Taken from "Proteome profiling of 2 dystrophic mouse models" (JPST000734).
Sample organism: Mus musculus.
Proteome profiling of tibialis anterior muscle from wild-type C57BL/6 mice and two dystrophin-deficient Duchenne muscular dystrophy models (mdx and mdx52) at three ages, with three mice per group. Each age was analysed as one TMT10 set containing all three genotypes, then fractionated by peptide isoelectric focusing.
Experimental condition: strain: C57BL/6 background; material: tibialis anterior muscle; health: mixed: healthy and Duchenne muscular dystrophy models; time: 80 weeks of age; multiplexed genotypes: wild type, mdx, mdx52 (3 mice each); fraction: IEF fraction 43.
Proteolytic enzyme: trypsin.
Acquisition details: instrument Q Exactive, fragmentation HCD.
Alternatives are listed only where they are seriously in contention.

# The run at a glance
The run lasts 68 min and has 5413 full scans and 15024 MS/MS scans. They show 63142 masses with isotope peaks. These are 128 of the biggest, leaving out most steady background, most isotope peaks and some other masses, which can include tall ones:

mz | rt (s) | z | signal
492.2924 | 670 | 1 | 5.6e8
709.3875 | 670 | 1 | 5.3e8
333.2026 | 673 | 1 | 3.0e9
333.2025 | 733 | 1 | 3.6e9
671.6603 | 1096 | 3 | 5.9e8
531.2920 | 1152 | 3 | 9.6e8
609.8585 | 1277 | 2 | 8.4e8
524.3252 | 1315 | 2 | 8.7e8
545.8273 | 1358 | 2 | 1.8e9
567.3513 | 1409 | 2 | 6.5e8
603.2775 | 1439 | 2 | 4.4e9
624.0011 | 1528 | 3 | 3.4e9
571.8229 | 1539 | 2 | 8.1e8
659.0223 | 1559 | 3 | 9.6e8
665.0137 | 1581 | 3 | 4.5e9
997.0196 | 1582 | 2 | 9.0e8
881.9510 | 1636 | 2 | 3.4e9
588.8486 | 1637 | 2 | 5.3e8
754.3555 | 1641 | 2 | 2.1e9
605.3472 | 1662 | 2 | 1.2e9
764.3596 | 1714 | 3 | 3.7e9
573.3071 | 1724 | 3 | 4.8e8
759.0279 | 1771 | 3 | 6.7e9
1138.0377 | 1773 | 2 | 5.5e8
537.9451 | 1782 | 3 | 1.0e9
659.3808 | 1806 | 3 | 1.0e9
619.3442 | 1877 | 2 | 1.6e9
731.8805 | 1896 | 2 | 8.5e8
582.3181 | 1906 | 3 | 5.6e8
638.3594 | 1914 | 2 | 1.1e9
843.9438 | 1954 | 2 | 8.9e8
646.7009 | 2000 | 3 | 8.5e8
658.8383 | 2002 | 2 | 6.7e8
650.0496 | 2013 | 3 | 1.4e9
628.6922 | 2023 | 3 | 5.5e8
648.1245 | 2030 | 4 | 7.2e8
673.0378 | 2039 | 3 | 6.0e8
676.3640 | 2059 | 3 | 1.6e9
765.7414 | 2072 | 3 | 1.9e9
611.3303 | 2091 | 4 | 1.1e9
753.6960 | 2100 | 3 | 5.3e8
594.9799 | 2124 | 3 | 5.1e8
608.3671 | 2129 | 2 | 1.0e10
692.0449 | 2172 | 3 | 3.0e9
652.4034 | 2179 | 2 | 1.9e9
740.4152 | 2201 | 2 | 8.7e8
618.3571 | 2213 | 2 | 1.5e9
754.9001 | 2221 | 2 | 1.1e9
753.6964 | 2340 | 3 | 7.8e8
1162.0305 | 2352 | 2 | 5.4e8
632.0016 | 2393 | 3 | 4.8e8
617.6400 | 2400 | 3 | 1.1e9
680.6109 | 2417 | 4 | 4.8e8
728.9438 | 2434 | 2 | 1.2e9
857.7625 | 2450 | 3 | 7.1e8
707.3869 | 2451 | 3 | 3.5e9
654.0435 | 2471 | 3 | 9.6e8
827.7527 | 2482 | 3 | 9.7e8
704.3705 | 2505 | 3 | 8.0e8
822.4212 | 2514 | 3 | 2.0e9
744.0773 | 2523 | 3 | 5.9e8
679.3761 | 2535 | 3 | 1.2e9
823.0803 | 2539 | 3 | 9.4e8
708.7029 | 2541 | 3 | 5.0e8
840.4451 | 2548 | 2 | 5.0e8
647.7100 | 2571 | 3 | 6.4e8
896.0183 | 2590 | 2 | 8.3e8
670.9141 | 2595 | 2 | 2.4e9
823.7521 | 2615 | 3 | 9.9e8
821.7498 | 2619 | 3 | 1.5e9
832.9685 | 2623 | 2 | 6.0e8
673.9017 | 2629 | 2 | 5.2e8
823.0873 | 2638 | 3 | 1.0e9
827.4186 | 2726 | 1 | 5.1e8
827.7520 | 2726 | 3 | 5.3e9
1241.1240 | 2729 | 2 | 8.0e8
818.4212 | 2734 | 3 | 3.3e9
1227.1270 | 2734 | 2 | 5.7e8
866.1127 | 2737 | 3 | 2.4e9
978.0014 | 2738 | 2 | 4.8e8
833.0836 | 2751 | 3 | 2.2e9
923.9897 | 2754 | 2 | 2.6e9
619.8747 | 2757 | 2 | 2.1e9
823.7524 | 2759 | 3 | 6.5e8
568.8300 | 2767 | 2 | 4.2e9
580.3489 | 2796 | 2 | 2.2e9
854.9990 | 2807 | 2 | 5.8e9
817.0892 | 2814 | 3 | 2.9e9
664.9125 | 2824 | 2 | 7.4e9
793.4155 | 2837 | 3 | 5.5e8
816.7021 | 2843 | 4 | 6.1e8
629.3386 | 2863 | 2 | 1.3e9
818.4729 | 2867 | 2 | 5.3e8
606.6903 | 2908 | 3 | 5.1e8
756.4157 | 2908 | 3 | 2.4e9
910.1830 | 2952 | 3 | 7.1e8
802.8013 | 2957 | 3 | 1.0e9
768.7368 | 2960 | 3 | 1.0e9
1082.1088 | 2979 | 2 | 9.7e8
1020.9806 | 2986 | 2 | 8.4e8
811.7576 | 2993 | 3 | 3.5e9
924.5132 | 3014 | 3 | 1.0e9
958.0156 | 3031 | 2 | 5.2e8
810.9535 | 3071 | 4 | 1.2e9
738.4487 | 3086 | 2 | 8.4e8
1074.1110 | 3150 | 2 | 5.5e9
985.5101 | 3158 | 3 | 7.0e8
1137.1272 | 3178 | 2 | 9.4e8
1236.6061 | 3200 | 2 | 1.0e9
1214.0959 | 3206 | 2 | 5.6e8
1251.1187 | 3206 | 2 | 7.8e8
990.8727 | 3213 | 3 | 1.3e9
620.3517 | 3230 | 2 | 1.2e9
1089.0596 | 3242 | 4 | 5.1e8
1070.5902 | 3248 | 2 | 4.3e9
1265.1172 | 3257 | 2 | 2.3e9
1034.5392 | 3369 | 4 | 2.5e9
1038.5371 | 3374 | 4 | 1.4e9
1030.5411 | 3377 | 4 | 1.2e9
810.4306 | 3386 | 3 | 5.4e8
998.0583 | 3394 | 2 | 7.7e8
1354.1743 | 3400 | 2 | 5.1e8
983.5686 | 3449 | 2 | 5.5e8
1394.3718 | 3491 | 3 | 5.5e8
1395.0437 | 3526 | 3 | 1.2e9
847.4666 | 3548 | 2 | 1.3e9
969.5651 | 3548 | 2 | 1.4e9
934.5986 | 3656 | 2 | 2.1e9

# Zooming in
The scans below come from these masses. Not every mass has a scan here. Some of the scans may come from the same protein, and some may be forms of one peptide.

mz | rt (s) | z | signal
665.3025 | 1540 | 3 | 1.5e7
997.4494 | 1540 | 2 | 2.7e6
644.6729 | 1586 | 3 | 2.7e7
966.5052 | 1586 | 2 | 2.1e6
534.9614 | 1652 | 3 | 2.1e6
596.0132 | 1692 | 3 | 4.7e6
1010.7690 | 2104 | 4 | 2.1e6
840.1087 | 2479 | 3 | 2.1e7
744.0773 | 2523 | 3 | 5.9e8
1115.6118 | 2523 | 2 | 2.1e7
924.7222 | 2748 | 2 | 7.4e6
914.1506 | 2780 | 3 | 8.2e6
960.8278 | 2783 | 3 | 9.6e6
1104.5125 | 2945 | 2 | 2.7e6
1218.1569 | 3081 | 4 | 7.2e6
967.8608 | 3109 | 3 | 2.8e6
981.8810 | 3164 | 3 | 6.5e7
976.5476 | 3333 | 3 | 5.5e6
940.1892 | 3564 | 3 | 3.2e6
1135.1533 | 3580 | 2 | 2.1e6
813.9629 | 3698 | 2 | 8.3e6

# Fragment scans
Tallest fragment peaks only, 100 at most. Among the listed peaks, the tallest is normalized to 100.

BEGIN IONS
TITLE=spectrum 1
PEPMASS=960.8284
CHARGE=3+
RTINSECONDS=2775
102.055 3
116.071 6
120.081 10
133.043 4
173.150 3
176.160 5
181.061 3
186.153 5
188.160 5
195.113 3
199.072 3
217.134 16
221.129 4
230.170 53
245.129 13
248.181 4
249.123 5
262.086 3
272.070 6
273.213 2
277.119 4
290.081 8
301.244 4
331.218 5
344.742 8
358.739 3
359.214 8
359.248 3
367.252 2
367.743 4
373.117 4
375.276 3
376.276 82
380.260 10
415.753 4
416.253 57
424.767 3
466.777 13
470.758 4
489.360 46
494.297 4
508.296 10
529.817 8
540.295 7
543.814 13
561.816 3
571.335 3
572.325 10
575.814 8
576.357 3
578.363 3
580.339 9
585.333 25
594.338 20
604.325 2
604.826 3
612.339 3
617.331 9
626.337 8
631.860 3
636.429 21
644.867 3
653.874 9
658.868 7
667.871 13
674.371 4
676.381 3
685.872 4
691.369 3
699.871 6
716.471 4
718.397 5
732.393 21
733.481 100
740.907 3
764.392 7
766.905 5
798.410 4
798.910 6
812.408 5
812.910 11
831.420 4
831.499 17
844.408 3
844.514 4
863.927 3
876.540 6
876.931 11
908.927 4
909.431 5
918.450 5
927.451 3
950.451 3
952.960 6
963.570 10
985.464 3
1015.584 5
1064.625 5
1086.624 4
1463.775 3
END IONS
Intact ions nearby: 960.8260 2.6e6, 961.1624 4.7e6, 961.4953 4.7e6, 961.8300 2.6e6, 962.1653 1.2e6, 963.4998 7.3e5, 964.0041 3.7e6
Proposed peptide: (tmt)-EK(tmt)DTM(ox)ATFEC(cam)ETSE(me)PFIK(tmt)
Posterior probability: 0.90
From: Titin (Ttn, A2ASS6)
Matched peaks:
mz,ion
102.055,immonium E
120.081,immonium F
133.043,immonium C(cam)
217.134,internal PF-CO
221.129,internal TF-CO
230.170,tag ion
245.129,internal PF
249.123,internal TF
262.086,internal EC(cam)-CO
272.070,internal EC(cam)-H2O
277.119,internal FE
290.081,internal EC(cam)
331.218,a(1)
358.739,b(2)++
359.214,b(1)
359.248,y(1)-NH3
376.276,y(1)
416.253,b(3)++
466.777,b(4)++
489.360,y(2)
540.295,b(5)++
575.814,b(6)++
617.331,b(7)-H2O++
626.337,b(7)++
636.429,y(3)
699.871,b(8)++
716.471,b(2)
733.481,y(4)
764.392,b(9)++
831.499,b(3)
844.408,b(10)++
876.540,y(5)
908.927,b(11)++
909.431,b(11)++ M+1
950.451,b(12)-H2O++
963.570,y(6)
1015.584,b(5)-CH4SO
1064.625,y(7)
1086.624,b(6)-CH4SO
1463.775,b(9)-CH4SO

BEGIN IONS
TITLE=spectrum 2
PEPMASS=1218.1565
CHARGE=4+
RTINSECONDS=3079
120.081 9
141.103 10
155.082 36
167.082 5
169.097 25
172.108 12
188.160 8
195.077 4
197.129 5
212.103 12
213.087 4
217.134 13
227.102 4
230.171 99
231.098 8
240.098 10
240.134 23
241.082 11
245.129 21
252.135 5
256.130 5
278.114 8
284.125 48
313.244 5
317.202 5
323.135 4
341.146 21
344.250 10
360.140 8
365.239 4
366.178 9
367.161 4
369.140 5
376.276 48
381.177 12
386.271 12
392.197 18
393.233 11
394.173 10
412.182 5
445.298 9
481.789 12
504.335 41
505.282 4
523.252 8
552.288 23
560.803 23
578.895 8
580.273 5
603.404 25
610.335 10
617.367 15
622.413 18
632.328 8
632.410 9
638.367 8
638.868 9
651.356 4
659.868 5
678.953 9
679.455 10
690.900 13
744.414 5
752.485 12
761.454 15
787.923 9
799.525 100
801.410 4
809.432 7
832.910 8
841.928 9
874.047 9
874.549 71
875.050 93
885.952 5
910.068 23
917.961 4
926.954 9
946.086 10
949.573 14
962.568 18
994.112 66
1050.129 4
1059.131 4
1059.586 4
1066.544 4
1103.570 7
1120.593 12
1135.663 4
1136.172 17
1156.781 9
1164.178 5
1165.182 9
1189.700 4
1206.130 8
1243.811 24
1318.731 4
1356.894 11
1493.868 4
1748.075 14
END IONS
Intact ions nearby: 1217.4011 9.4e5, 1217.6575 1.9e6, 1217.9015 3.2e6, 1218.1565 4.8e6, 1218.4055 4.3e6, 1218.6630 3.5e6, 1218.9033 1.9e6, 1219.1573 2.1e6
Proposed peptide: (tmt)-RFVESRDVVM(ox)TDTSITEEQAGPGEPAAPFFISK(tmt)PVVQK(tmt) via the M+3 peak
Posterior probability: 0.65
Close rivals: (tmt)-RFVESRDVVMTDTSITEEQAGP(ox)GEPAAPFFISK(tmt)PVVQK(tmt) via the M+3 peak [0.15]; (tmt)-RFVESRDVVM(ox)TDTSITEEQ(deam)AGPGEPAAPFFISK(tmt)PVVQK(tmt) via the M+2 peak [0.10]
From: Titin (Ttn, A2ASS6)
Matched peaks (top candidate):
mz,ion
120.081,immonium F
212.103,internal GPG
230.171,tag ion
240.134,internal PAA
284.125,internal PGE
341.146,internal GPGE
360.140,internal TEE
376.276,y(1)
381.177,internal PGEP
386.271,b(1)
392.197,internal PFF
504.335,y(2)
505.282,internal PFFI
523.252,internal PGEPAA
578.895,y(6)++
603.404,y(3)
622.413,y(7)++
632.410,b(3)
678.953,y(8)++
679.455,y(8)++ M+1
752.485,y(9)++
761.454,b(4)
799.525,y(5)
874.549,y(11)++
875.050,y(11)++ M+1
910.068,y(12)++
949.573,internal PFFISK(tmt)
994.112,y(14)++
1050.129,y(15)-NH3++
1135.663,y(17)++
1136.172,y(17)++ M+1
1156.781,y(6)
1164.178,y(18)++
1243.811,y(7)
1356.894,y(8)
1748.075,y(11)

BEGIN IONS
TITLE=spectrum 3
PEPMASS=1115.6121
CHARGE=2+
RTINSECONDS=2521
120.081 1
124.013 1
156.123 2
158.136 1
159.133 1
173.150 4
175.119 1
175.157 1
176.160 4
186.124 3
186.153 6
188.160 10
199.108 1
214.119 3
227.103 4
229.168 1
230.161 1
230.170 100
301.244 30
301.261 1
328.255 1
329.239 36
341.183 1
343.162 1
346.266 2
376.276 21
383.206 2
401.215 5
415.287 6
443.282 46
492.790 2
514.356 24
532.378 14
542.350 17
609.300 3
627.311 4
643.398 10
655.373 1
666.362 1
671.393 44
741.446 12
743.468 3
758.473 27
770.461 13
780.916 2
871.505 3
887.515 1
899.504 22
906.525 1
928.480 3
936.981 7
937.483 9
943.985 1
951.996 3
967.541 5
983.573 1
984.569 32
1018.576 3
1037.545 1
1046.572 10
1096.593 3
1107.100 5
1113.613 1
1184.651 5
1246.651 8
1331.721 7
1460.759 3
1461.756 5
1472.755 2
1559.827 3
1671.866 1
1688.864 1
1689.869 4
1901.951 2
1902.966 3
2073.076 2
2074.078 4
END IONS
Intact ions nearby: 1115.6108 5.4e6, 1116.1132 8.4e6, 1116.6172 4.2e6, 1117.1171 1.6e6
Proposed peptide: (tmt)-VNVEVEFAEPEPERK(tmt)
Posterior probability: 0.99
From: Titin (Ttn, A2ASS6)
Matched peaks:
mz,ion
120.081,immonium F
186.124,internal NV-CO
199.108,internal EP-CO
214.119,internal NV
227.103,internal EP
230.170,tag ion
301.244,a(1)
329.239,b(1)
343.162,internal NVE
376.276,y(1)
383.206,internal PER
415.287,a(2)
443.282,b(2)
514.356,a(3)
532.378,y(2)
542.350,b(3)
609.300,internal PEPER
643.398,a(4)
666.362,y(9)++
671.393,b(4)
741.446,y(4)-NH3
758.473,y(4)
770.461,b(5)
871.505,a(6)
887.515,y(5)
899.504,b(6)
967.541,y(6)-NH3
984.569,y(6)
1018.576,a(7)
1046.572,b(7)
1096.593,y(7)-NH3
1107.100,precursor-NH3++
1113.613,y(7)
1184.651,y(8)
1246.651,b(9)
1331.721,y(9)
1460.759,y(10)
1472.755,b(11)
1559.827,y(11)
1688.864,y(12)

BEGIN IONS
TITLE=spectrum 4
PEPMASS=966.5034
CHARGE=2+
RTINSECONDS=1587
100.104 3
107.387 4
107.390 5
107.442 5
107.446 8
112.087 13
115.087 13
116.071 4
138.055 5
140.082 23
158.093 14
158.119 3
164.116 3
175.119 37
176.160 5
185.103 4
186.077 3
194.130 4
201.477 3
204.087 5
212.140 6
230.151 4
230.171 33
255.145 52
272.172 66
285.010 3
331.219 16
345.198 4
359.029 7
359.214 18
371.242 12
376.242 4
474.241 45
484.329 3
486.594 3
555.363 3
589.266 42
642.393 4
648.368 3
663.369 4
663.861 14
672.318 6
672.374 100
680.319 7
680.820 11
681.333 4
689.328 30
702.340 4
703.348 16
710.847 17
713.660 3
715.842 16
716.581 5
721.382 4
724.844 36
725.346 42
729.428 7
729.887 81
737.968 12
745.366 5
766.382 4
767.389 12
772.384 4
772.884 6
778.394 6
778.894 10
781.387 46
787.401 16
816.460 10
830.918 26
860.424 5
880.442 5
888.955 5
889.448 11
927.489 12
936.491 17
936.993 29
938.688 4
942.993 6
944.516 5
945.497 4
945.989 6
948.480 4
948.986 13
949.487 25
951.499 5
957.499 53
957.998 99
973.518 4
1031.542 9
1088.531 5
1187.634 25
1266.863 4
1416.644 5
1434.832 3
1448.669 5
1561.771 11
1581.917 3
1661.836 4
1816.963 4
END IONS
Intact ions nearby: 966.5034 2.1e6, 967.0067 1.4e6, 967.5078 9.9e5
Proposed peptide: (tmt)-EDDRGVSQSSSALVPR
Posterior probability: 0.99
From: Junctophilin-1 (Jph1, Q9ET80)
Matched peaks:
mz,ion
112.087,immonium R-NH3
158.093,y(1)-NH3
175.119,y(1)
230.171,tag ion
255.145,y(2)-NH3
272.172,y(2)
331.219,a(1)
359.214,b(1)
371.242,y(3)
474.241,b(2)
484.329,y(4)
555.363,y(5)
589.266,b(3)
642.393,y(6)
663.369,y(13)-H2O++
663.861,y(13)-NH3++
672.374,y(13)++
680.319,b(11)-H2O++
680.820,b(11)-NH3++
689.328,b(11)++
715.842,b(12)-H2O++
721.382,y(14)-NH3++
724.844,b(12)++
725.346,b(12)++ M+1
729.428,y(7)
729.887,y(14)++
745.366,b(4)
772.384,b(13)-H2O++
772.884,b(13)-NH3++
778.394,y(15)-H2O++
778.894,y(15)-NH3++
781.387,b(13)++
787.401,y(15)++
816.460,y(8)
830.918,b(14)++
927.489,y(9)-NH3
944.516,y(9)
957.499,precursor-H2O++
957.998,precursor-NH3++
1031.542,y(10)
1187.634,y(12)
1448.669,b(12)
1561.771,b(13)

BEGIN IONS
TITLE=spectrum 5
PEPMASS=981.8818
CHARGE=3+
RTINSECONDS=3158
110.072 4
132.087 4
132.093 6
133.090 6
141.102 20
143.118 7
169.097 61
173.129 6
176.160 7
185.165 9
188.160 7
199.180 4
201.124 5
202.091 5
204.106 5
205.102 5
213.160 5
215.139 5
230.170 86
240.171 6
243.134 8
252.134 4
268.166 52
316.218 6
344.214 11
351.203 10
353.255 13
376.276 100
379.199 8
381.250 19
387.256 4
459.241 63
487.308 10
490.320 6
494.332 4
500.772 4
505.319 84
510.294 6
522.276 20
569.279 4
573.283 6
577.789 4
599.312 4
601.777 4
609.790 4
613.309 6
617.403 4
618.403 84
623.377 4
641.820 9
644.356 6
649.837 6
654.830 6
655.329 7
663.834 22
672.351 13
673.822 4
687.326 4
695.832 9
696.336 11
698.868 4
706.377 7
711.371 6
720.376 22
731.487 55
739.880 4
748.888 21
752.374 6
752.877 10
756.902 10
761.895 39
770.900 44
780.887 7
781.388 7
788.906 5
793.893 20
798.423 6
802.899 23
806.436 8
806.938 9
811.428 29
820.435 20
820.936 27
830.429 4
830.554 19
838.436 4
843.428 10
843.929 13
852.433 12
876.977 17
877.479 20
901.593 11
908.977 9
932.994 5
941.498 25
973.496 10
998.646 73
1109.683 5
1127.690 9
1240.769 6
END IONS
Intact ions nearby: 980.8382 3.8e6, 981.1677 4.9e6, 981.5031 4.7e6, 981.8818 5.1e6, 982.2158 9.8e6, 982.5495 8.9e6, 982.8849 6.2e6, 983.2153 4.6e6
Proposed peptide: (tmt)-NDGGVRENM(ox)ATLTVLEPAVIIEK(tmt)
Posterior probability: 0.99
From: Titin (Ttn, A2ASS6)
Matched peaks:
mz,ion
141.102,internal PA-CO
169.097,internal PA
173.129,internal TV-CO
185.165,internal VL-CO
201.124,internal TV
213.160,internal VL
215.139,internal TL
230.170,tag ion
243.134,internal LE
268.166,internal PAV
316.218,a(1)
344.214,b(1)
376.276,y(1)
381.250,internal PAVI
459.241,b(2)
487.308,y(2)-H2O
494.332,internal PAVII
505.319,y(2)
573.283,b(4)
609.790,b(9)++
618.403,y(3)
623.377,internal PAVIIE
644.356,a(5)
655.329,b(5)-NH3
672.351,b(5)
687.326,b(11)-NH3++
695.832,b(11)++
696.336,b(11)++ M+1
731.487,y(4)
752.374,b(12)++
752.877,b(12)++ M+1
793.893,b(13)-H2O++
802.899,b(13)++
811.428,b(6)-NH3
830.554,y(5)
843.428,b(14)-H2O++
843.929,b(14)-H2O++ M+1
852.433,b(14)++
901.593,y(6)
908.977,b(15)++
973.496,b(16)++
998.646,y(7)
1109.683,y(8)-H2O
1127.690,y(8)
1240.769,y(9)

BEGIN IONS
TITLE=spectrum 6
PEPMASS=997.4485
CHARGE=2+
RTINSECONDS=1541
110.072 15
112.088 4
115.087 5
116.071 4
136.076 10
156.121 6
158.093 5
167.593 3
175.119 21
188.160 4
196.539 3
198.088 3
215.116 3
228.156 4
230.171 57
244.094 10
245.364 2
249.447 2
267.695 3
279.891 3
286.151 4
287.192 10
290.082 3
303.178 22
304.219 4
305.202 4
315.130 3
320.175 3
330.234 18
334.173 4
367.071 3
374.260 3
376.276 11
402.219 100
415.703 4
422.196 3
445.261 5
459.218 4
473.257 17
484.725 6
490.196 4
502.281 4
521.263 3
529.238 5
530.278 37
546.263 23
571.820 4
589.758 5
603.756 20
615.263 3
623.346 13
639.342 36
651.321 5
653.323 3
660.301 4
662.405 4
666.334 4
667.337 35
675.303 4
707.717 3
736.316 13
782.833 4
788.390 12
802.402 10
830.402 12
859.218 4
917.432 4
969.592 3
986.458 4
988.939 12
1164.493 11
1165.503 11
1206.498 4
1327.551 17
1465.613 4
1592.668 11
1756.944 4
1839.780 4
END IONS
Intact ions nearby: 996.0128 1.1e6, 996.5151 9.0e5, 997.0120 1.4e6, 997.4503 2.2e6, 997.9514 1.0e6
Proposed peptide: (tmt)-GDAGHYSC(cam)EIENEAGR
Posterior probability: 0.99
From: Titin (Ttn, A2ASS6)
Matched peaks:
mz,ion
110.072,immonium H
112.088,immonium R-NH3
136.076,immonium Y
158.093,y(1)-NH3
175.119,y(1)
215.116,y(2)-NH3
230.171,tag ion
244.094,internal EN
286.151,y(3)-NH3
287.192,b(1)
290.082,internal C(cam)E
303.178,y(3)
315.130,internal NEA
402.219,b(2)
445.261,a(3)
459.218,y(8)++
473.257,b(3)
490.196,internal SC(cam)EI
502.281,a(4)
529.238,y(5)-NH3
530.278,b(4)
546.263,y(5)
603.756,b(9)++
639.342,a(5)
660.301,b(10)++
667.337,b(5)
675.303,y(6)
788.390,y(7)
802.402,a(6)
830.402,b(6)
917.432,b(7)
988.939,precursor-NH3++
1164.493,y(10)
1165.503,y(10) M+1
1206.498,b(9)
1327.551,y(11)
1592.668,y(14)

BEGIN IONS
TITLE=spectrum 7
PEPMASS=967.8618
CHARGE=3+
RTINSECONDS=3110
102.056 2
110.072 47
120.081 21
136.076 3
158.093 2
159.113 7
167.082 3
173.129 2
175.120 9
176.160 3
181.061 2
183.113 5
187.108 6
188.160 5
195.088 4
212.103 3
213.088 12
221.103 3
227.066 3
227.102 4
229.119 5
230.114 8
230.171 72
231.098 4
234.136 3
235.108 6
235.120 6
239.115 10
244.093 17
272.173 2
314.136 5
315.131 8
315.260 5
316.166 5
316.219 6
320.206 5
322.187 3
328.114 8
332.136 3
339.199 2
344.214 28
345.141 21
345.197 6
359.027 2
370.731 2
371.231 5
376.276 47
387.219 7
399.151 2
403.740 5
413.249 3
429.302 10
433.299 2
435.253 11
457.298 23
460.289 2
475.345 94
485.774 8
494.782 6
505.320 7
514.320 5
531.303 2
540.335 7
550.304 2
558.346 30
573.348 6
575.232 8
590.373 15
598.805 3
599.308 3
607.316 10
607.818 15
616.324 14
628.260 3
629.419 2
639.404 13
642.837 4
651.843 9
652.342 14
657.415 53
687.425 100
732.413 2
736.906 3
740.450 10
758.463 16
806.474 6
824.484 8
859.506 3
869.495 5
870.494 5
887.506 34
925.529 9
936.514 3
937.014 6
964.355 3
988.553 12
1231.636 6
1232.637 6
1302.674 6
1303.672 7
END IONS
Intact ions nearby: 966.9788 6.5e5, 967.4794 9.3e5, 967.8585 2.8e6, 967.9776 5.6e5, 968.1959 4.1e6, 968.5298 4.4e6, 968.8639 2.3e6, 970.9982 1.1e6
Proposed peptide: (tmt)-NLTVTETQDAVFSVELTHPDVK(tmt)
Posterior probability: 0.99
From: Titin (Ttn, A2ASS6)
Matched peaks:
mz,ion
102.056,immonium E
110.072,immonium H
120.081,immonium F
159.113,internal SV-CO
187.108,internal SV
212.103,internal TQ-H2O
213.088,internal PD
221.103,internal TH-H2O
229.119,internal VE
230.114,internal TQ
230.171,tag ion
231.098,internal TE
235.108,internal FS
235.120,internal HP
239.115,internal TH
244.093,internal QD
315.131,internal QDA
316.219,a(1)
344.214,b(1)
345.141,internal TQD
376.276,y(1)
403.740,y(5)-H2O++
429.302,a(2)
457.298,b(2)
475.345,y(2)
540.335,b(3)-H2O
558.346,b(3)
573.348,y(3)-NH3
590.373,y(3)
629.419,a(4)
639.404,b(4)-H2O
657.415,b(4)
687.425,y(4)
740.450,b(5)-H2O
758.463,b(5)
806.474,y(5)-H2O
824.484,y(5)
859.506,a(6)
869.495,b(6)-H2O
870.494,b(6)-H2O M+1
887.506,b(6)
925.529,y(6)
988.553,b(7)
1231.636,b(9)
1232.637,b(9) M+1
1302.674,b(10)
1303.672,b(10) M+1

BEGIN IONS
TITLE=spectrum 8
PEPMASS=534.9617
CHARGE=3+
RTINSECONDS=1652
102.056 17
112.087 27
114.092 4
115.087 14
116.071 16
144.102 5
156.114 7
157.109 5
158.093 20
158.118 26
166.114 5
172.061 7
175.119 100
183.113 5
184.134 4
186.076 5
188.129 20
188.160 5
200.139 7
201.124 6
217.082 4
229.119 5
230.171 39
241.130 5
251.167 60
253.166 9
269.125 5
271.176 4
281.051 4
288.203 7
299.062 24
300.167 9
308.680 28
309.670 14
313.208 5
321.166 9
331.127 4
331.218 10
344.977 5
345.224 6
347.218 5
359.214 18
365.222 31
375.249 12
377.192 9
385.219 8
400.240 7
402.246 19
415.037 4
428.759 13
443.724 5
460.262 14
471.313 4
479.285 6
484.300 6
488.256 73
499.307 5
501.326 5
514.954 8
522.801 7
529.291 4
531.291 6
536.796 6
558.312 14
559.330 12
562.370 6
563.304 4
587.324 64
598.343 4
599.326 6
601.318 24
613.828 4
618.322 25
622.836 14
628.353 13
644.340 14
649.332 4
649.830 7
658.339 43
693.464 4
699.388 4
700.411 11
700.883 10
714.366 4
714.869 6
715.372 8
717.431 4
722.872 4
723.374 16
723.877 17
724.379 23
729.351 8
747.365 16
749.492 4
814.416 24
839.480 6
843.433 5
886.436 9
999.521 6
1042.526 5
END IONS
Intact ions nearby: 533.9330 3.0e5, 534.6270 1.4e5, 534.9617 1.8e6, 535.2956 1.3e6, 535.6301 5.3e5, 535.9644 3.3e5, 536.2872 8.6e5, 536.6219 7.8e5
Proposed peptide: (tmt)-EEVIRESENIR
Posterior probability: 0.99
From: Titin (Ttn, A2ASS6)
Matched peaks:
mz,ion
102.056,immonium E
112.087,immonium R-NH3
157.109,y(1)-H2O
158.093,y(1)-NH3
175.119,y(1)
201.124,internal EV-CO
217.082,internal ES
229.119,internal EV
230.171,tag ion
271.176,y(2)-NH3
288.203,y(2)
331.127,internal SEN
331.218,a(1)
359.214,b(1)
385.219,y(3)-NH3
402.246,y(3)
428.759,b(5)++
443.724,y(7)-NH3++
460.262,a(2)
488.256,b(2)
531.291,y(4)
536.796,b(7)++
558.312,y(9)++
559.330,a(3)
587.324,b(3)
601.318,b(8)++
613.828,y(10)-H2O++
618.322,y(5)
622.836,y(10)++
649.332,b(9)-H2O++
649.830,b(9)-NH3++
658.339,b(9)++
700.411,b(4)
729.351,y(6)-H2O
747.365,y(6)
839.480,b(5)-NH3
886.436,y(7)-NH3
999.521,y(8)-NH3

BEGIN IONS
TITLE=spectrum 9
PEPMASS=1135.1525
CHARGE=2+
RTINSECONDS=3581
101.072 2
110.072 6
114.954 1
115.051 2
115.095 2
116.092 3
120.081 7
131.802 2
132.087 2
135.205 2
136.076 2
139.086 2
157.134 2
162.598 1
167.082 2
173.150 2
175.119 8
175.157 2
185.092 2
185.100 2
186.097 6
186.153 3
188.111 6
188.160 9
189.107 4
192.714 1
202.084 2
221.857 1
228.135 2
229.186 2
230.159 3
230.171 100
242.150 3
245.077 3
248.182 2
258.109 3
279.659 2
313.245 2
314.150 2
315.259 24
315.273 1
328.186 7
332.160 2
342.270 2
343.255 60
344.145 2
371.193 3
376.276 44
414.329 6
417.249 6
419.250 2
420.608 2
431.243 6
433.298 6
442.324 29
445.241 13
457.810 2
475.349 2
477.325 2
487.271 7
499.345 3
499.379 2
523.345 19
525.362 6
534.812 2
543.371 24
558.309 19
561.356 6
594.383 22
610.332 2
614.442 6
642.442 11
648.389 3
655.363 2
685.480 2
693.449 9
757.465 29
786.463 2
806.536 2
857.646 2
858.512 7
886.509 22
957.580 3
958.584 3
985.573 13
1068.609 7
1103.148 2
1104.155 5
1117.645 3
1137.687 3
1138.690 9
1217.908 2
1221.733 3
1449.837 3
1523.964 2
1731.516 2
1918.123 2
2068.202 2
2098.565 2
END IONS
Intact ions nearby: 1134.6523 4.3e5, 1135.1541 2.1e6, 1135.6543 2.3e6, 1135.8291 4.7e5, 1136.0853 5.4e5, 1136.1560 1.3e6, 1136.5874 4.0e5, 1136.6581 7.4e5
Proposed peptide: (tmt)-LVTVDEVM(ox)PSFLVAFK(tmt)
Posterior probability: 0.99
From: Octanoyl-[acyl-carrier-protein]:protein N-octanoyltransferase LIPT2, mitochondrial (Lipt2, Q9D009)
Matched peaks:
mz,ion
120.081,immonium F
167.082,internal PS-H2O
185.092,internal PS
230.171,tag ion
245.077,internal DE
314.150,internal PSF-H2O
315.259,a(1)
332.160,internal PSF
343.255,b(1)
344.145,internal VDE
376.276,y(1)
414.329,a(2)
442.324,b(2)
523.345,y(2)
525.362,b(3)-H2O
543.371,b(3)
594.383,y(3)
614.442,a(4)
642.442,b(4)
693.449,y(4)
757.465,b(5)
806.536,y(5)
858.512,a(6)
886.509,b(6)
957.580,a(7)
958.584,a(7) M+1
985.573,b(7)
1068.609,b(8)-CH4SO
1103.148,precursor-CH4SO++
1137.687,y(8)

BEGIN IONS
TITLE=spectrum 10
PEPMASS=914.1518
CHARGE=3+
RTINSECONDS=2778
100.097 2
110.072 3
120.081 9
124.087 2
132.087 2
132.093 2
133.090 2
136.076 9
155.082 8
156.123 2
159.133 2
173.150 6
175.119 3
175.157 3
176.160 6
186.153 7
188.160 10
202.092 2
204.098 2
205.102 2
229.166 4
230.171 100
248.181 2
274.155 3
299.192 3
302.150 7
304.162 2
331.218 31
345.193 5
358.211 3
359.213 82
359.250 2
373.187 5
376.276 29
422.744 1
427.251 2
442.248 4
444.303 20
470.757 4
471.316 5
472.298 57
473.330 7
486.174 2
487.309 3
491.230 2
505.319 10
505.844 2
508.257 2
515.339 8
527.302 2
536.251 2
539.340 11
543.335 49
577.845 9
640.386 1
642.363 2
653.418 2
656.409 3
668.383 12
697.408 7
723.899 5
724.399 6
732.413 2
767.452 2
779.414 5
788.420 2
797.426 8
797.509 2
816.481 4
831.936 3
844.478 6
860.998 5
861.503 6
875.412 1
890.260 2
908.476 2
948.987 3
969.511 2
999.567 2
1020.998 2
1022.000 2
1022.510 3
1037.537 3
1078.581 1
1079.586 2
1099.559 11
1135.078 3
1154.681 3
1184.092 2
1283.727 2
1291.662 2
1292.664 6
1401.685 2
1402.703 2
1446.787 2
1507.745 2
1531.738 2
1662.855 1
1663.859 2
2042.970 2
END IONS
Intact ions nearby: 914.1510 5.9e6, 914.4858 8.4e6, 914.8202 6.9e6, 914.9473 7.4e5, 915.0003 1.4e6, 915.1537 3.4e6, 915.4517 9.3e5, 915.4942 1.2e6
Proposed peptide: (tmt)-EIAPGFAYSEYEK(tmt)EYEK(tmt)
Posterior probability: 0.99
From: Titin (Ttn, A2ASS6)
Matched peaks:
mz,ion
120.081,immonium F
136.076,immonium Y
155.082,internal PG
230.171,tag ion
302.150,internal PGF
331.218,a(1)
359.213,b(1)
359.250,y(1)-NH3
373.187,internal APGF
376.276,y(1)
444.303,a(2)
472.298,b(2)
487.309,y(2)-H2O
505.319,y(2)
515.339,a(3)
536.251,internal PGFAY
543.335,b(3)
577.845,y(5)++
640.386,b(4)
642.363,y(6)++
668.383,y(3)
697.408,b(5)
723.899,y(7)++
724.399,y(7)++ M+1
779.414,y(4)-H2O
788.420,y(8)++
797.426,y(4)
816.481,a(6)
831.936,y(9)++
844.478,b(6)
908.476,precursor-NH3+++
948.987,y(11)++
1078.581,b(8)
1099.559,y(14)++
1135.078,y(15)++
1154.681,y(5)
1283.727,y(6)
1446.787,y(7)
1662.855,y(9)
1663.859,y(9) M+1

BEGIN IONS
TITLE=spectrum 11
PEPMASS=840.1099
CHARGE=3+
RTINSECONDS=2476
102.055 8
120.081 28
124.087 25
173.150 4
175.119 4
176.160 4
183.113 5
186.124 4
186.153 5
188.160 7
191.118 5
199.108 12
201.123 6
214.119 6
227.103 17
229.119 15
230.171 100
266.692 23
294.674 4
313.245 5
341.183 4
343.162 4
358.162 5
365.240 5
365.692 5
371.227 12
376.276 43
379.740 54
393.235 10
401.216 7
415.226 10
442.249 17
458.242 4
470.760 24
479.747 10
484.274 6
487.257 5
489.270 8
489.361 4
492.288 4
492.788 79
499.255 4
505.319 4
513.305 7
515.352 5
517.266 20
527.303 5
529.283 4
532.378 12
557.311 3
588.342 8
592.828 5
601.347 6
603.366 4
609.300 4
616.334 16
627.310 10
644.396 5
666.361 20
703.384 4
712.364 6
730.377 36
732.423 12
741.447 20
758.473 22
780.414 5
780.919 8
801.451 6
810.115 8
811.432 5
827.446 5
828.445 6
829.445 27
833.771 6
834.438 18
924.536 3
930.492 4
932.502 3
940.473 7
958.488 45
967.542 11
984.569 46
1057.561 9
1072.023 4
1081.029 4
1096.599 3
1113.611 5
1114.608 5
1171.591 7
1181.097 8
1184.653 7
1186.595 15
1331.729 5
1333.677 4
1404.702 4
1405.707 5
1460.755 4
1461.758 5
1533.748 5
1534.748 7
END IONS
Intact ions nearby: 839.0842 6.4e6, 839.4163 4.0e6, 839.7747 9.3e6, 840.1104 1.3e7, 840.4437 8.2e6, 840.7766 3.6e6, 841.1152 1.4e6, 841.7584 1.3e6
Against scan 3, this peptide measures about 288.10 Da heavier. The peaks in common include scan 3's y(2), y(4), y(6), y(7), y(8), y(9), y(9)++ and y(10).
Proposed peptide: C(cam)K(tmt)VNVEVEFAEPEPERK(tmt)
Posterior probability: 0.90
From: Titin (Ttn, A2ASS6)
Matched peaks:
mz,ion
102.055,immonium E
120.081,immonium F
230.171,tag ion
266.692,y(2)++
343.162,internal NVE
358.162,internal EVE
371.227,y(4)-NH3++
376.276,y(1)
379.740,y(4)++
484.274,y(6)-NH3++
492.788,y(6)++
515.352,y(2)-NH3
532.378,y(2)
557.311,y(7)++
592.828,y(8)++
609.300,internal PEPER
644.396,y(3)-NH3
666.361,y(9)++
741.447,y(4)-NH3
758.473,y(4)
780.414,y(11)++
780.919,y(11)++ M+1
834.438,precursor-NH3+++
967.542,y(6)-NH3
984.569,y(6)
1113.611,y(7)
1114.608,y(7) M+1
1184.653,y(8)
1331.729,y(9)
1460.755,y(10)
1461.758,y(10) M+1

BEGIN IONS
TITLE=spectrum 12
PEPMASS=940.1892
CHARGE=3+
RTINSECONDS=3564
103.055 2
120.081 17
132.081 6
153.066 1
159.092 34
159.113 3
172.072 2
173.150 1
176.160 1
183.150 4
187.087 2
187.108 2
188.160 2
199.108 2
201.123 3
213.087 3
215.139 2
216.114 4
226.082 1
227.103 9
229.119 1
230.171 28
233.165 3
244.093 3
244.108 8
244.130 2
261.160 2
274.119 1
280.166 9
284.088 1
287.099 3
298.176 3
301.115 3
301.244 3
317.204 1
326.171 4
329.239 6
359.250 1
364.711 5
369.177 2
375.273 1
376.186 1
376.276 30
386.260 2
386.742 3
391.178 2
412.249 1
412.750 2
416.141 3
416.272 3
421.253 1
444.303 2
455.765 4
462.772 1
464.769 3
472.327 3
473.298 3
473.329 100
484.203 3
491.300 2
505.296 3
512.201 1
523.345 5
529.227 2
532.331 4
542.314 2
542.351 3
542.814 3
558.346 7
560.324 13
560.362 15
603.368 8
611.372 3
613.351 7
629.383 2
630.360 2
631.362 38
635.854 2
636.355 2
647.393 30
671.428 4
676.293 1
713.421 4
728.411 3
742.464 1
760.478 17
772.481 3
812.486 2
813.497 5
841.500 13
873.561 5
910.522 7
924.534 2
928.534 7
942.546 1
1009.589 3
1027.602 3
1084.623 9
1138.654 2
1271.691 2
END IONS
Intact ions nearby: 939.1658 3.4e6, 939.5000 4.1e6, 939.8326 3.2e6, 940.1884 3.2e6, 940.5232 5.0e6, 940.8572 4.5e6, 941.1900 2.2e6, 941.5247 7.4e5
Proposed peptide: (tmt)-VSGSAPISVGWFLDGNEIISSPK(tmt)
Posterior probability: 0.99
From: Titin (Ttn, A2ASS6)
Matched peaks:
mz,ion
120.081,immonium F
159.092,immonium W
159.113,internal SV-CO
172.072,internal GN
187.108,internal SV
201.123,internal IS
216.114,internal GW-CO
226.082,internal NE-H2O
229.119,internal LD
230.171,tag ion
233.165,internal FL-CO
244.093,internal NE
244.108,internal GW
244.130,internal SVG
261.160,internal FL
280.166,internal PIS-H2O
287.099,internal DGN
298.176,internal PIS
301.115,internal GNE
301.244,a(1)
329.239,b(1)
359.250,y(1)-NH3
376.186,internal FLD
376.276,y(1)
391.178,internal GWF
416.141,internal DGNE
416.272,b(2)
473.298,b(3)
473.329,y(2)
532.331,a(4)
542.314,b(4)-H2O
542.351,y(3)-H2O
560.324,b(4)
560.362,y(3)
603.368,a(5)
613.351,b(5)-H2O
629.383,y(4)-H2O
631.362,b(5)
647.393,y(4)
728.411,b(6)
742.464,y(5)-H2O
760.478,y(5)
841.500,b(7)
873.561,y(6)
910.522,b(8)-H2O
928.534,b(8)
1009.589,b(9)-H2O
1027.602,b(9)
1084.623,b(10)

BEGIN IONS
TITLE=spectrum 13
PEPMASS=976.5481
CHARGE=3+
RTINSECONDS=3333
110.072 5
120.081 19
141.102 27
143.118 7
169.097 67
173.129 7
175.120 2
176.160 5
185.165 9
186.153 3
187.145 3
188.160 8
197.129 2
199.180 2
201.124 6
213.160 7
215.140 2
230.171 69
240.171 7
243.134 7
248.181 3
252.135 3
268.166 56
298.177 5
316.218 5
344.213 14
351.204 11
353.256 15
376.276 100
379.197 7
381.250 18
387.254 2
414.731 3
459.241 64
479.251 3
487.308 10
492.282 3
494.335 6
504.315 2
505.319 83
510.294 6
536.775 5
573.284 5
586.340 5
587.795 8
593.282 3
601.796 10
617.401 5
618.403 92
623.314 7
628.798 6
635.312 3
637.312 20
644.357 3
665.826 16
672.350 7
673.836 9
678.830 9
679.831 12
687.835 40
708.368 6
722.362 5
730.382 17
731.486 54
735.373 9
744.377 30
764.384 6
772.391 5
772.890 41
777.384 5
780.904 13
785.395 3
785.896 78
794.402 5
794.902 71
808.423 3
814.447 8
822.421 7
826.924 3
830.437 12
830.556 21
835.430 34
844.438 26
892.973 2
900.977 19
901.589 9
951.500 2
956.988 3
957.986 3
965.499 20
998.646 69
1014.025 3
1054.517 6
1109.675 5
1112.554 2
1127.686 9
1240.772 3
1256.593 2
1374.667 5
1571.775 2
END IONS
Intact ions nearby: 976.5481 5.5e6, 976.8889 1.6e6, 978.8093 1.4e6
Against scan 5, the neutral mass is about 16.00 Da lighter. The peaks in common include scan 5's y(2), y(3), y(4), y(5), y(6), y(7), y(8) and y(9). Moved by the same mass, divided by the ion's charge: scan 5's b(9)++ to 601.796, b(11)++ to 687.835, b(12)++ to 744.377, b(13)++ to 794.902, b(14)++ to 844.438.
Proposed peptide: (tmt)-NDGGVRENMATLTVLEPAVIIEK(tmt)
Posterior probability: 0.99
From: Titin (Ttn, A2ASS6)
Matched peaks:
mz,ion
141.102,internal PA-CO
169.097,internal PA
173.129,internal TV-CO
185.165,internal VL-CO
187.145,internal TL-CO
197.129,internal TL-H2O
201.124,internal TV
213.160,internal VL
215.140,internal TL
230.171,tag ion
243.134,internal LE
268.166,internal PAV
316.218,a(1)
344.213,b(1)
376.276,y(1)
381.250,internal PAVI
414.731,b(6)++
459.241,b(2)
479.251,b(7)++
487.308,y(2)-H2O
494.335,internal PAVII
505.319,y(2)
573.284,b(4)
593.282,b(9)-NH3++
601.796,b(9)++
618.403,y(3)
628.798,b(10)-NH3++
637.312,b(10)++
644.357,a(5)
672.350,b(5)
678.830,b(11)-H2O++
687.835,b(11)++
731.486,y(4)
735.373,b(12)-H2O++
744.377,b(12)++
785.896,b(13)-H2O++
794.902,b(13)++
830.556,y(5)
835.430,b(14)-H2O++
844.438,b(14)++
900.977,b(15)++
901.589,y(6)
956.988,b(16)-NH3++
965.499,b(16)++
998.646,y(7)
1014.025,b(17)++
1054.517,b(8)-NH3
1109.675,y(8)-H2O
1127.686,y(8)
1240.772,y(9)
1256.593,b(10)-NH3
1374.667,b(11)
1571.775,b(13)-NH3

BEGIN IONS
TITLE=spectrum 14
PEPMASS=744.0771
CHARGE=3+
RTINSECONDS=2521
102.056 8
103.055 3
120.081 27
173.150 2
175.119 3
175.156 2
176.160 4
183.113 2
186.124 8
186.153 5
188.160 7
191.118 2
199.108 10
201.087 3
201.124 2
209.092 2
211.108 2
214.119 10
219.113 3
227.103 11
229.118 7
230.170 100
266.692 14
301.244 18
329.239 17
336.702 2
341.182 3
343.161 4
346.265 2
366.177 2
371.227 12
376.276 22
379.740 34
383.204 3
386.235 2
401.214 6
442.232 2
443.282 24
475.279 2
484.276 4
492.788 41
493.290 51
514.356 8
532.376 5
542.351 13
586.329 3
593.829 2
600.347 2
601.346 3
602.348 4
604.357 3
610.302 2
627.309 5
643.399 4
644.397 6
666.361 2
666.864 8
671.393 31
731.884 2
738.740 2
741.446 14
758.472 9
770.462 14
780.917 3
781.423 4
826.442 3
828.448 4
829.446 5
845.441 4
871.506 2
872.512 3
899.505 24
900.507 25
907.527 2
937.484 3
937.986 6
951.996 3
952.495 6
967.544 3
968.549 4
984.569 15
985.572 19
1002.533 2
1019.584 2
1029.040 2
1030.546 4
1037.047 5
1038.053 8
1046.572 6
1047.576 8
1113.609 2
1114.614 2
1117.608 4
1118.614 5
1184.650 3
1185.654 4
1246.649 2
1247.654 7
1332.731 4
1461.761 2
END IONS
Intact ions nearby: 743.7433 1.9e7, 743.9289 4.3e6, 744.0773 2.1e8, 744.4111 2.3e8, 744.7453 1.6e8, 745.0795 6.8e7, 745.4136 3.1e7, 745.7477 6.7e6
Same neutral mass as scan 3, in a different charge state and at about the same time. Shared peaks include that scan's b(9), y(1), y(2), y(4), y(6), y(7), y(8) and y(9)++.
Proposed peptide: (tmt)-VNVEVEFAEPEPERK(tmt)
Posterior probability: 0.99
From: Titin (Ttn, A2ASS6)
Matched peaks:
mz,ion
102.056,immonium E
120.081,immonium F
186.124,internal NV-CO
191.118,internal FA-CO
199.108,internal EP-CO
201.087,internal AE
201.124,internal VE-CO
209.092,internal EP-H2O
211.108,internal VE-H2O
214.119,internal NV
219.113,internal FA
227.103,internal EP
229.118,internal VE
230.170,tag ion
266.692,y(2)++
301.244,a(1)
329.239,b(1)
343.161,internal NVE
371.227,y(4)-NH3++
376.276,y(1)
379.740,y(4)++
383.204,internal PER
442.232,internal NVEV
443.282,b(2)
484.276,y(6)-NH3++
492.788,y(6)++
514.356,a(3)
532.376,y(2)
542.351,b(3)
643.399,a(4)
644.397,y(3)-NH3
666.361,y(9)++
671.393,b(4)
741.446,y(4)-NH3
758.472,y(4)
770.462,b(5)
871.506,a(6)
899.505,b(6)
900.507,b(6) M+1
967.544,y(6)-NH3
984.569,y(6)
1046.572,b(7)
1047.576,b(7) M+1
1113.609,y(7)
1114.614,y(7) M+1
1117.608,b(8)
1118.614,b(8) M+1
1184.650,y(8)
1185.654,y(8) M+1
1246.649,b(9)

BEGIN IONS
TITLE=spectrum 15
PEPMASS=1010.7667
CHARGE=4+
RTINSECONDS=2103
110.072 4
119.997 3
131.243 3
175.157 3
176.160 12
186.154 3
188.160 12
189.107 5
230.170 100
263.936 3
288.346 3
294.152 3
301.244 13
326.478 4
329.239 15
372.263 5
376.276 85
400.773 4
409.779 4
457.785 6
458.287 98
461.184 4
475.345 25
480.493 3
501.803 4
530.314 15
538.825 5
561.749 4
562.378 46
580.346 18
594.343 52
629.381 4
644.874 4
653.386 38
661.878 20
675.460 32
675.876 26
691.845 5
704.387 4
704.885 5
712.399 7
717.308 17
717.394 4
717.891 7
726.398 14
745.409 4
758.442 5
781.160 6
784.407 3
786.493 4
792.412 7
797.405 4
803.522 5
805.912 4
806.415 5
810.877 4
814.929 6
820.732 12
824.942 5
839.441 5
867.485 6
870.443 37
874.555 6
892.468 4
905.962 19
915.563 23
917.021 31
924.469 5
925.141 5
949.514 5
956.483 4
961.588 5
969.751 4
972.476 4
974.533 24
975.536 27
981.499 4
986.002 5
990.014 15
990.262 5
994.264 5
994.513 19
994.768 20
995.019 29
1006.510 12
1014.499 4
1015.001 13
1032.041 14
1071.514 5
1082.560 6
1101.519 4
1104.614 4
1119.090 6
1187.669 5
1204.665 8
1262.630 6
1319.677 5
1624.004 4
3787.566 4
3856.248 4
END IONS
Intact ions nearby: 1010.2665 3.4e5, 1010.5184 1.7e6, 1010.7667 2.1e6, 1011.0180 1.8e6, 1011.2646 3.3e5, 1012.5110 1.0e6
Proposed peptide: (tmt)-VGK(tmt)GDSGQYTC(cam)QATN(deam)DVGK(tmt)DM(ox)C(cam)SAQLSVK(tmt) via the M+2 peak
Posterior probability: 0.90
From: Titin (Ttn, A2ASS6)
Matched peaks:
mz,ion
230.170,tag ion
301.244,a(1)
329.239,b(1)
372.263,b(3)++
376.276,y(1)
400.773,b(4)++
458.287,b(5)++
461.184,internal TC(cam)QA
475.345,y(2)
501.803,b(6)++
530.314,b(7)++
562.378,y(3)
594.343,b(8)++
629.381,internal DVGK(tmt)
675.460,y(4)
675.876,b(9)++
717.394,b(10)-H2O++
717.891,b(10)-NH3++
726.398,b(10)++
786.493,y(5)-NH3
797.405,b(11)-H2O++
803.522,y(5)
806.415,b(11)++
870.443,b(12)++
874.555,y(6)
905.962,b(13)++
915.563,b(5)
956.483,b(14)++
961.588,y(7)
994.264,precursor-CH4SO++++
994.513,precursor-CH4SO++++ M+1
994.768,precursor-CH4SO++++ M+2
995.019,precursor-CH4SO++++ M+3
1071.514,b(16)++
1187.669,b(8)
1204.665,y(9)-CH4SO
1319.677,b(19)-NH3++

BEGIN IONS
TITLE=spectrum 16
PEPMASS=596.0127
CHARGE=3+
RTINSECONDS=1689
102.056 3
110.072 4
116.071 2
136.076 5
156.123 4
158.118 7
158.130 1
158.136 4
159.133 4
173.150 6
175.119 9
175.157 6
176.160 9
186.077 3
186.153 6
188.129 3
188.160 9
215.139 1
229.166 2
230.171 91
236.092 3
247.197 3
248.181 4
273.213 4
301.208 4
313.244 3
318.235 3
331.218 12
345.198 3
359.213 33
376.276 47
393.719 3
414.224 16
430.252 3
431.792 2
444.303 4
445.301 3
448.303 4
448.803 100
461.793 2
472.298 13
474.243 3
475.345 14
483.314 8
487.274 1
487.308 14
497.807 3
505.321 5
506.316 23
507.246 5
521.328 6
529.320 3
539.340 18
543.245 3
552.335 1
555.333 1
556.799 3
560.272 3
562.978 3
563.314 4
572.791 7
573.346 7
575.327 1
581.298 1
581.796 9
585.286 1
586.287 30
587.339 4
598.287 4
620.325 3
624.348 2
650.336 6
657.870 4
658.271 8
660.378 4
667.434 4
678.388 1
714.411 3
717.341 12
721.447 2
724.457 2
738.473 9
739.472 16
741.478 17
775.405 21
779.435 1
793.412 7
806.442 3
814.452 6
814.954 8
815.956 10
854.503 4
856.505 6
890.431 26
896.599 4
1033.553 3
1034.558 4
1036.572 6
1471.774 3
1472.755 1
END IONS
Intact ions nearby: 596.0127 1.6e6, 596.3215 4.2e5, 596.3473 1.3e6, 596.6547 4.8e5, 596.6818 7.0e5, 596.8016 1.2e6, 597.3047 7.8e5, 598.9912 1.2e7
Proposed peptide: (tmt)-ELTSDN(deam)K(tmt)YK(tmt)
Posterior probability: 0.99
From: Titin (Ttn, A2ASS6)
Matched peaks:
mz,ion
102.056,immonium E
136.076,immonium Y
230.171,tag ion
331.218,a(1)
359.213,b(1)
376.276,y(1)
444.303,a(2)
448.803,y(3)++
472.298,b(2)
497.807,y(4)-NH3++
506.316,y(4)++
521.328,y(2)-H2O
539.340,y(2)
555.333,b(3)-H2O
573.346,b(3)
624.348,b(7)++
657.870,y(7)++
660.378,b(4)
714.411,y(8)++
775.405,b(5)
890.431,b(6)
896.599,y(3)

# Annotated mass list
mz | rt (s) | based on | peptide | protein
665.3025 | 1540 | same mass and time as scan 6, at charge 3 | (tmt)-GDAGHYSC(cam)EIENEAGR | Ttn
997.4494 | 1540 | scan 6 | (tmt)-GDAGHYSC(cam)EIENEAGR | Ttn
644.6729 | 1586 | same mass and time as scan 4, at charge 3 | (tmt)-EDDRGVSQSSSALVPR | Jph1
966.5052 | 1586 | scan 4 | (tmt)-EDDRGVSQSSSALVPR | Jph1
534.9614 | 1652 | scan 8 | (tmt)-EEVIRESENIR | Ttn
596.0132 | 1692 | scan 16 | (tmt)-ELTSDN(deam)K(tmt)YK(tmt) | Ttn
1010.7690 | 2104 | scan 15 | (tmt)-VGK(tmt)GDSGQYTC(cam)QATN(deam)DVGK(tmt)DM(ox)C(cam)SAQLSVK(tmt) via the M+2 peak | Ttn
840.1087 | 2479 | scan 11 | C(cam)K(tmt)VNVEVEFAEPEPERK(tmt) | Ttn
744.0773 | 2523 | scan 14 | (tmt)-VNVEVEFAEPEPERK(tmt) | Ttn
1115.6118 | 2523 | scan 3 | (tmt)-VNVEVEFAEPEPERK(tmt) | Ttn
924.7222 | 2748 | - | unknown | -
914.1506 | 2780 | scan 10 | (tmt)-EIAPGFAYSEYEK(tmt)EYEK(tmt) | Ttn
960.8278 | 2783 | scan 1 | (tmt)-EK(tmt)DTM(ox)ATFEC(cam)ETSE(me)PFIK(tmt) | Ttn
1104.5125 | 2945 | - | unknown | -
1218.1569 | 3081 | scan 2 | (tmt)-RFVESRDVVM(ox)TDTSITEEQAGPGEPAAPFFISK(tmt)PVVQK(tmt) via the M+3 peak (modification uncertain) | Ttn
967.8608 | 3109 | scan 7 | (tmt)-NLTVTETQDAVFSVELTHPDVK(tmt) | Ttn
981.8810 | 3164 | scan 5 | (tmt)-NDGGVRENM(ox)ATLTVLEPAVIIEK(tmt) | Ttn
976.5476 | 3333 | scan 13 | (tmt)-NDGGVRENMATLTVLEPAVIIEK(tmt) | Ttn
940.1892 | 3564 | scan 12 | (tmt)-VSGSAPISVGWFLDGNEIISSPK(tmt) | Ttn
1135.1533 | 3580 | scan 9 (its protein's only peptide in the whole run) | (tmt)-LVTVDEVM(ox)PSFLVAFK(tmt) | Lipt2 (rests on one peptide)
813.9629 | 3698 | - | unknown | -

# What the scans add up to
- Scans 1, 2, 3, 5, 6, 7, 8, 10, 11, 12, 13, 14, 15 and 16: 12 peptides of Titin (Ttn, A2ASS6). These scans cover residues 1057-1094, 1206-1222, 1649-1665, 2193-2210, 2721-2742, 6536-6546, 6575-6597, 6939-6954, 7221-7249, 7652-7674 and 8513-8521 of its 35213 residues.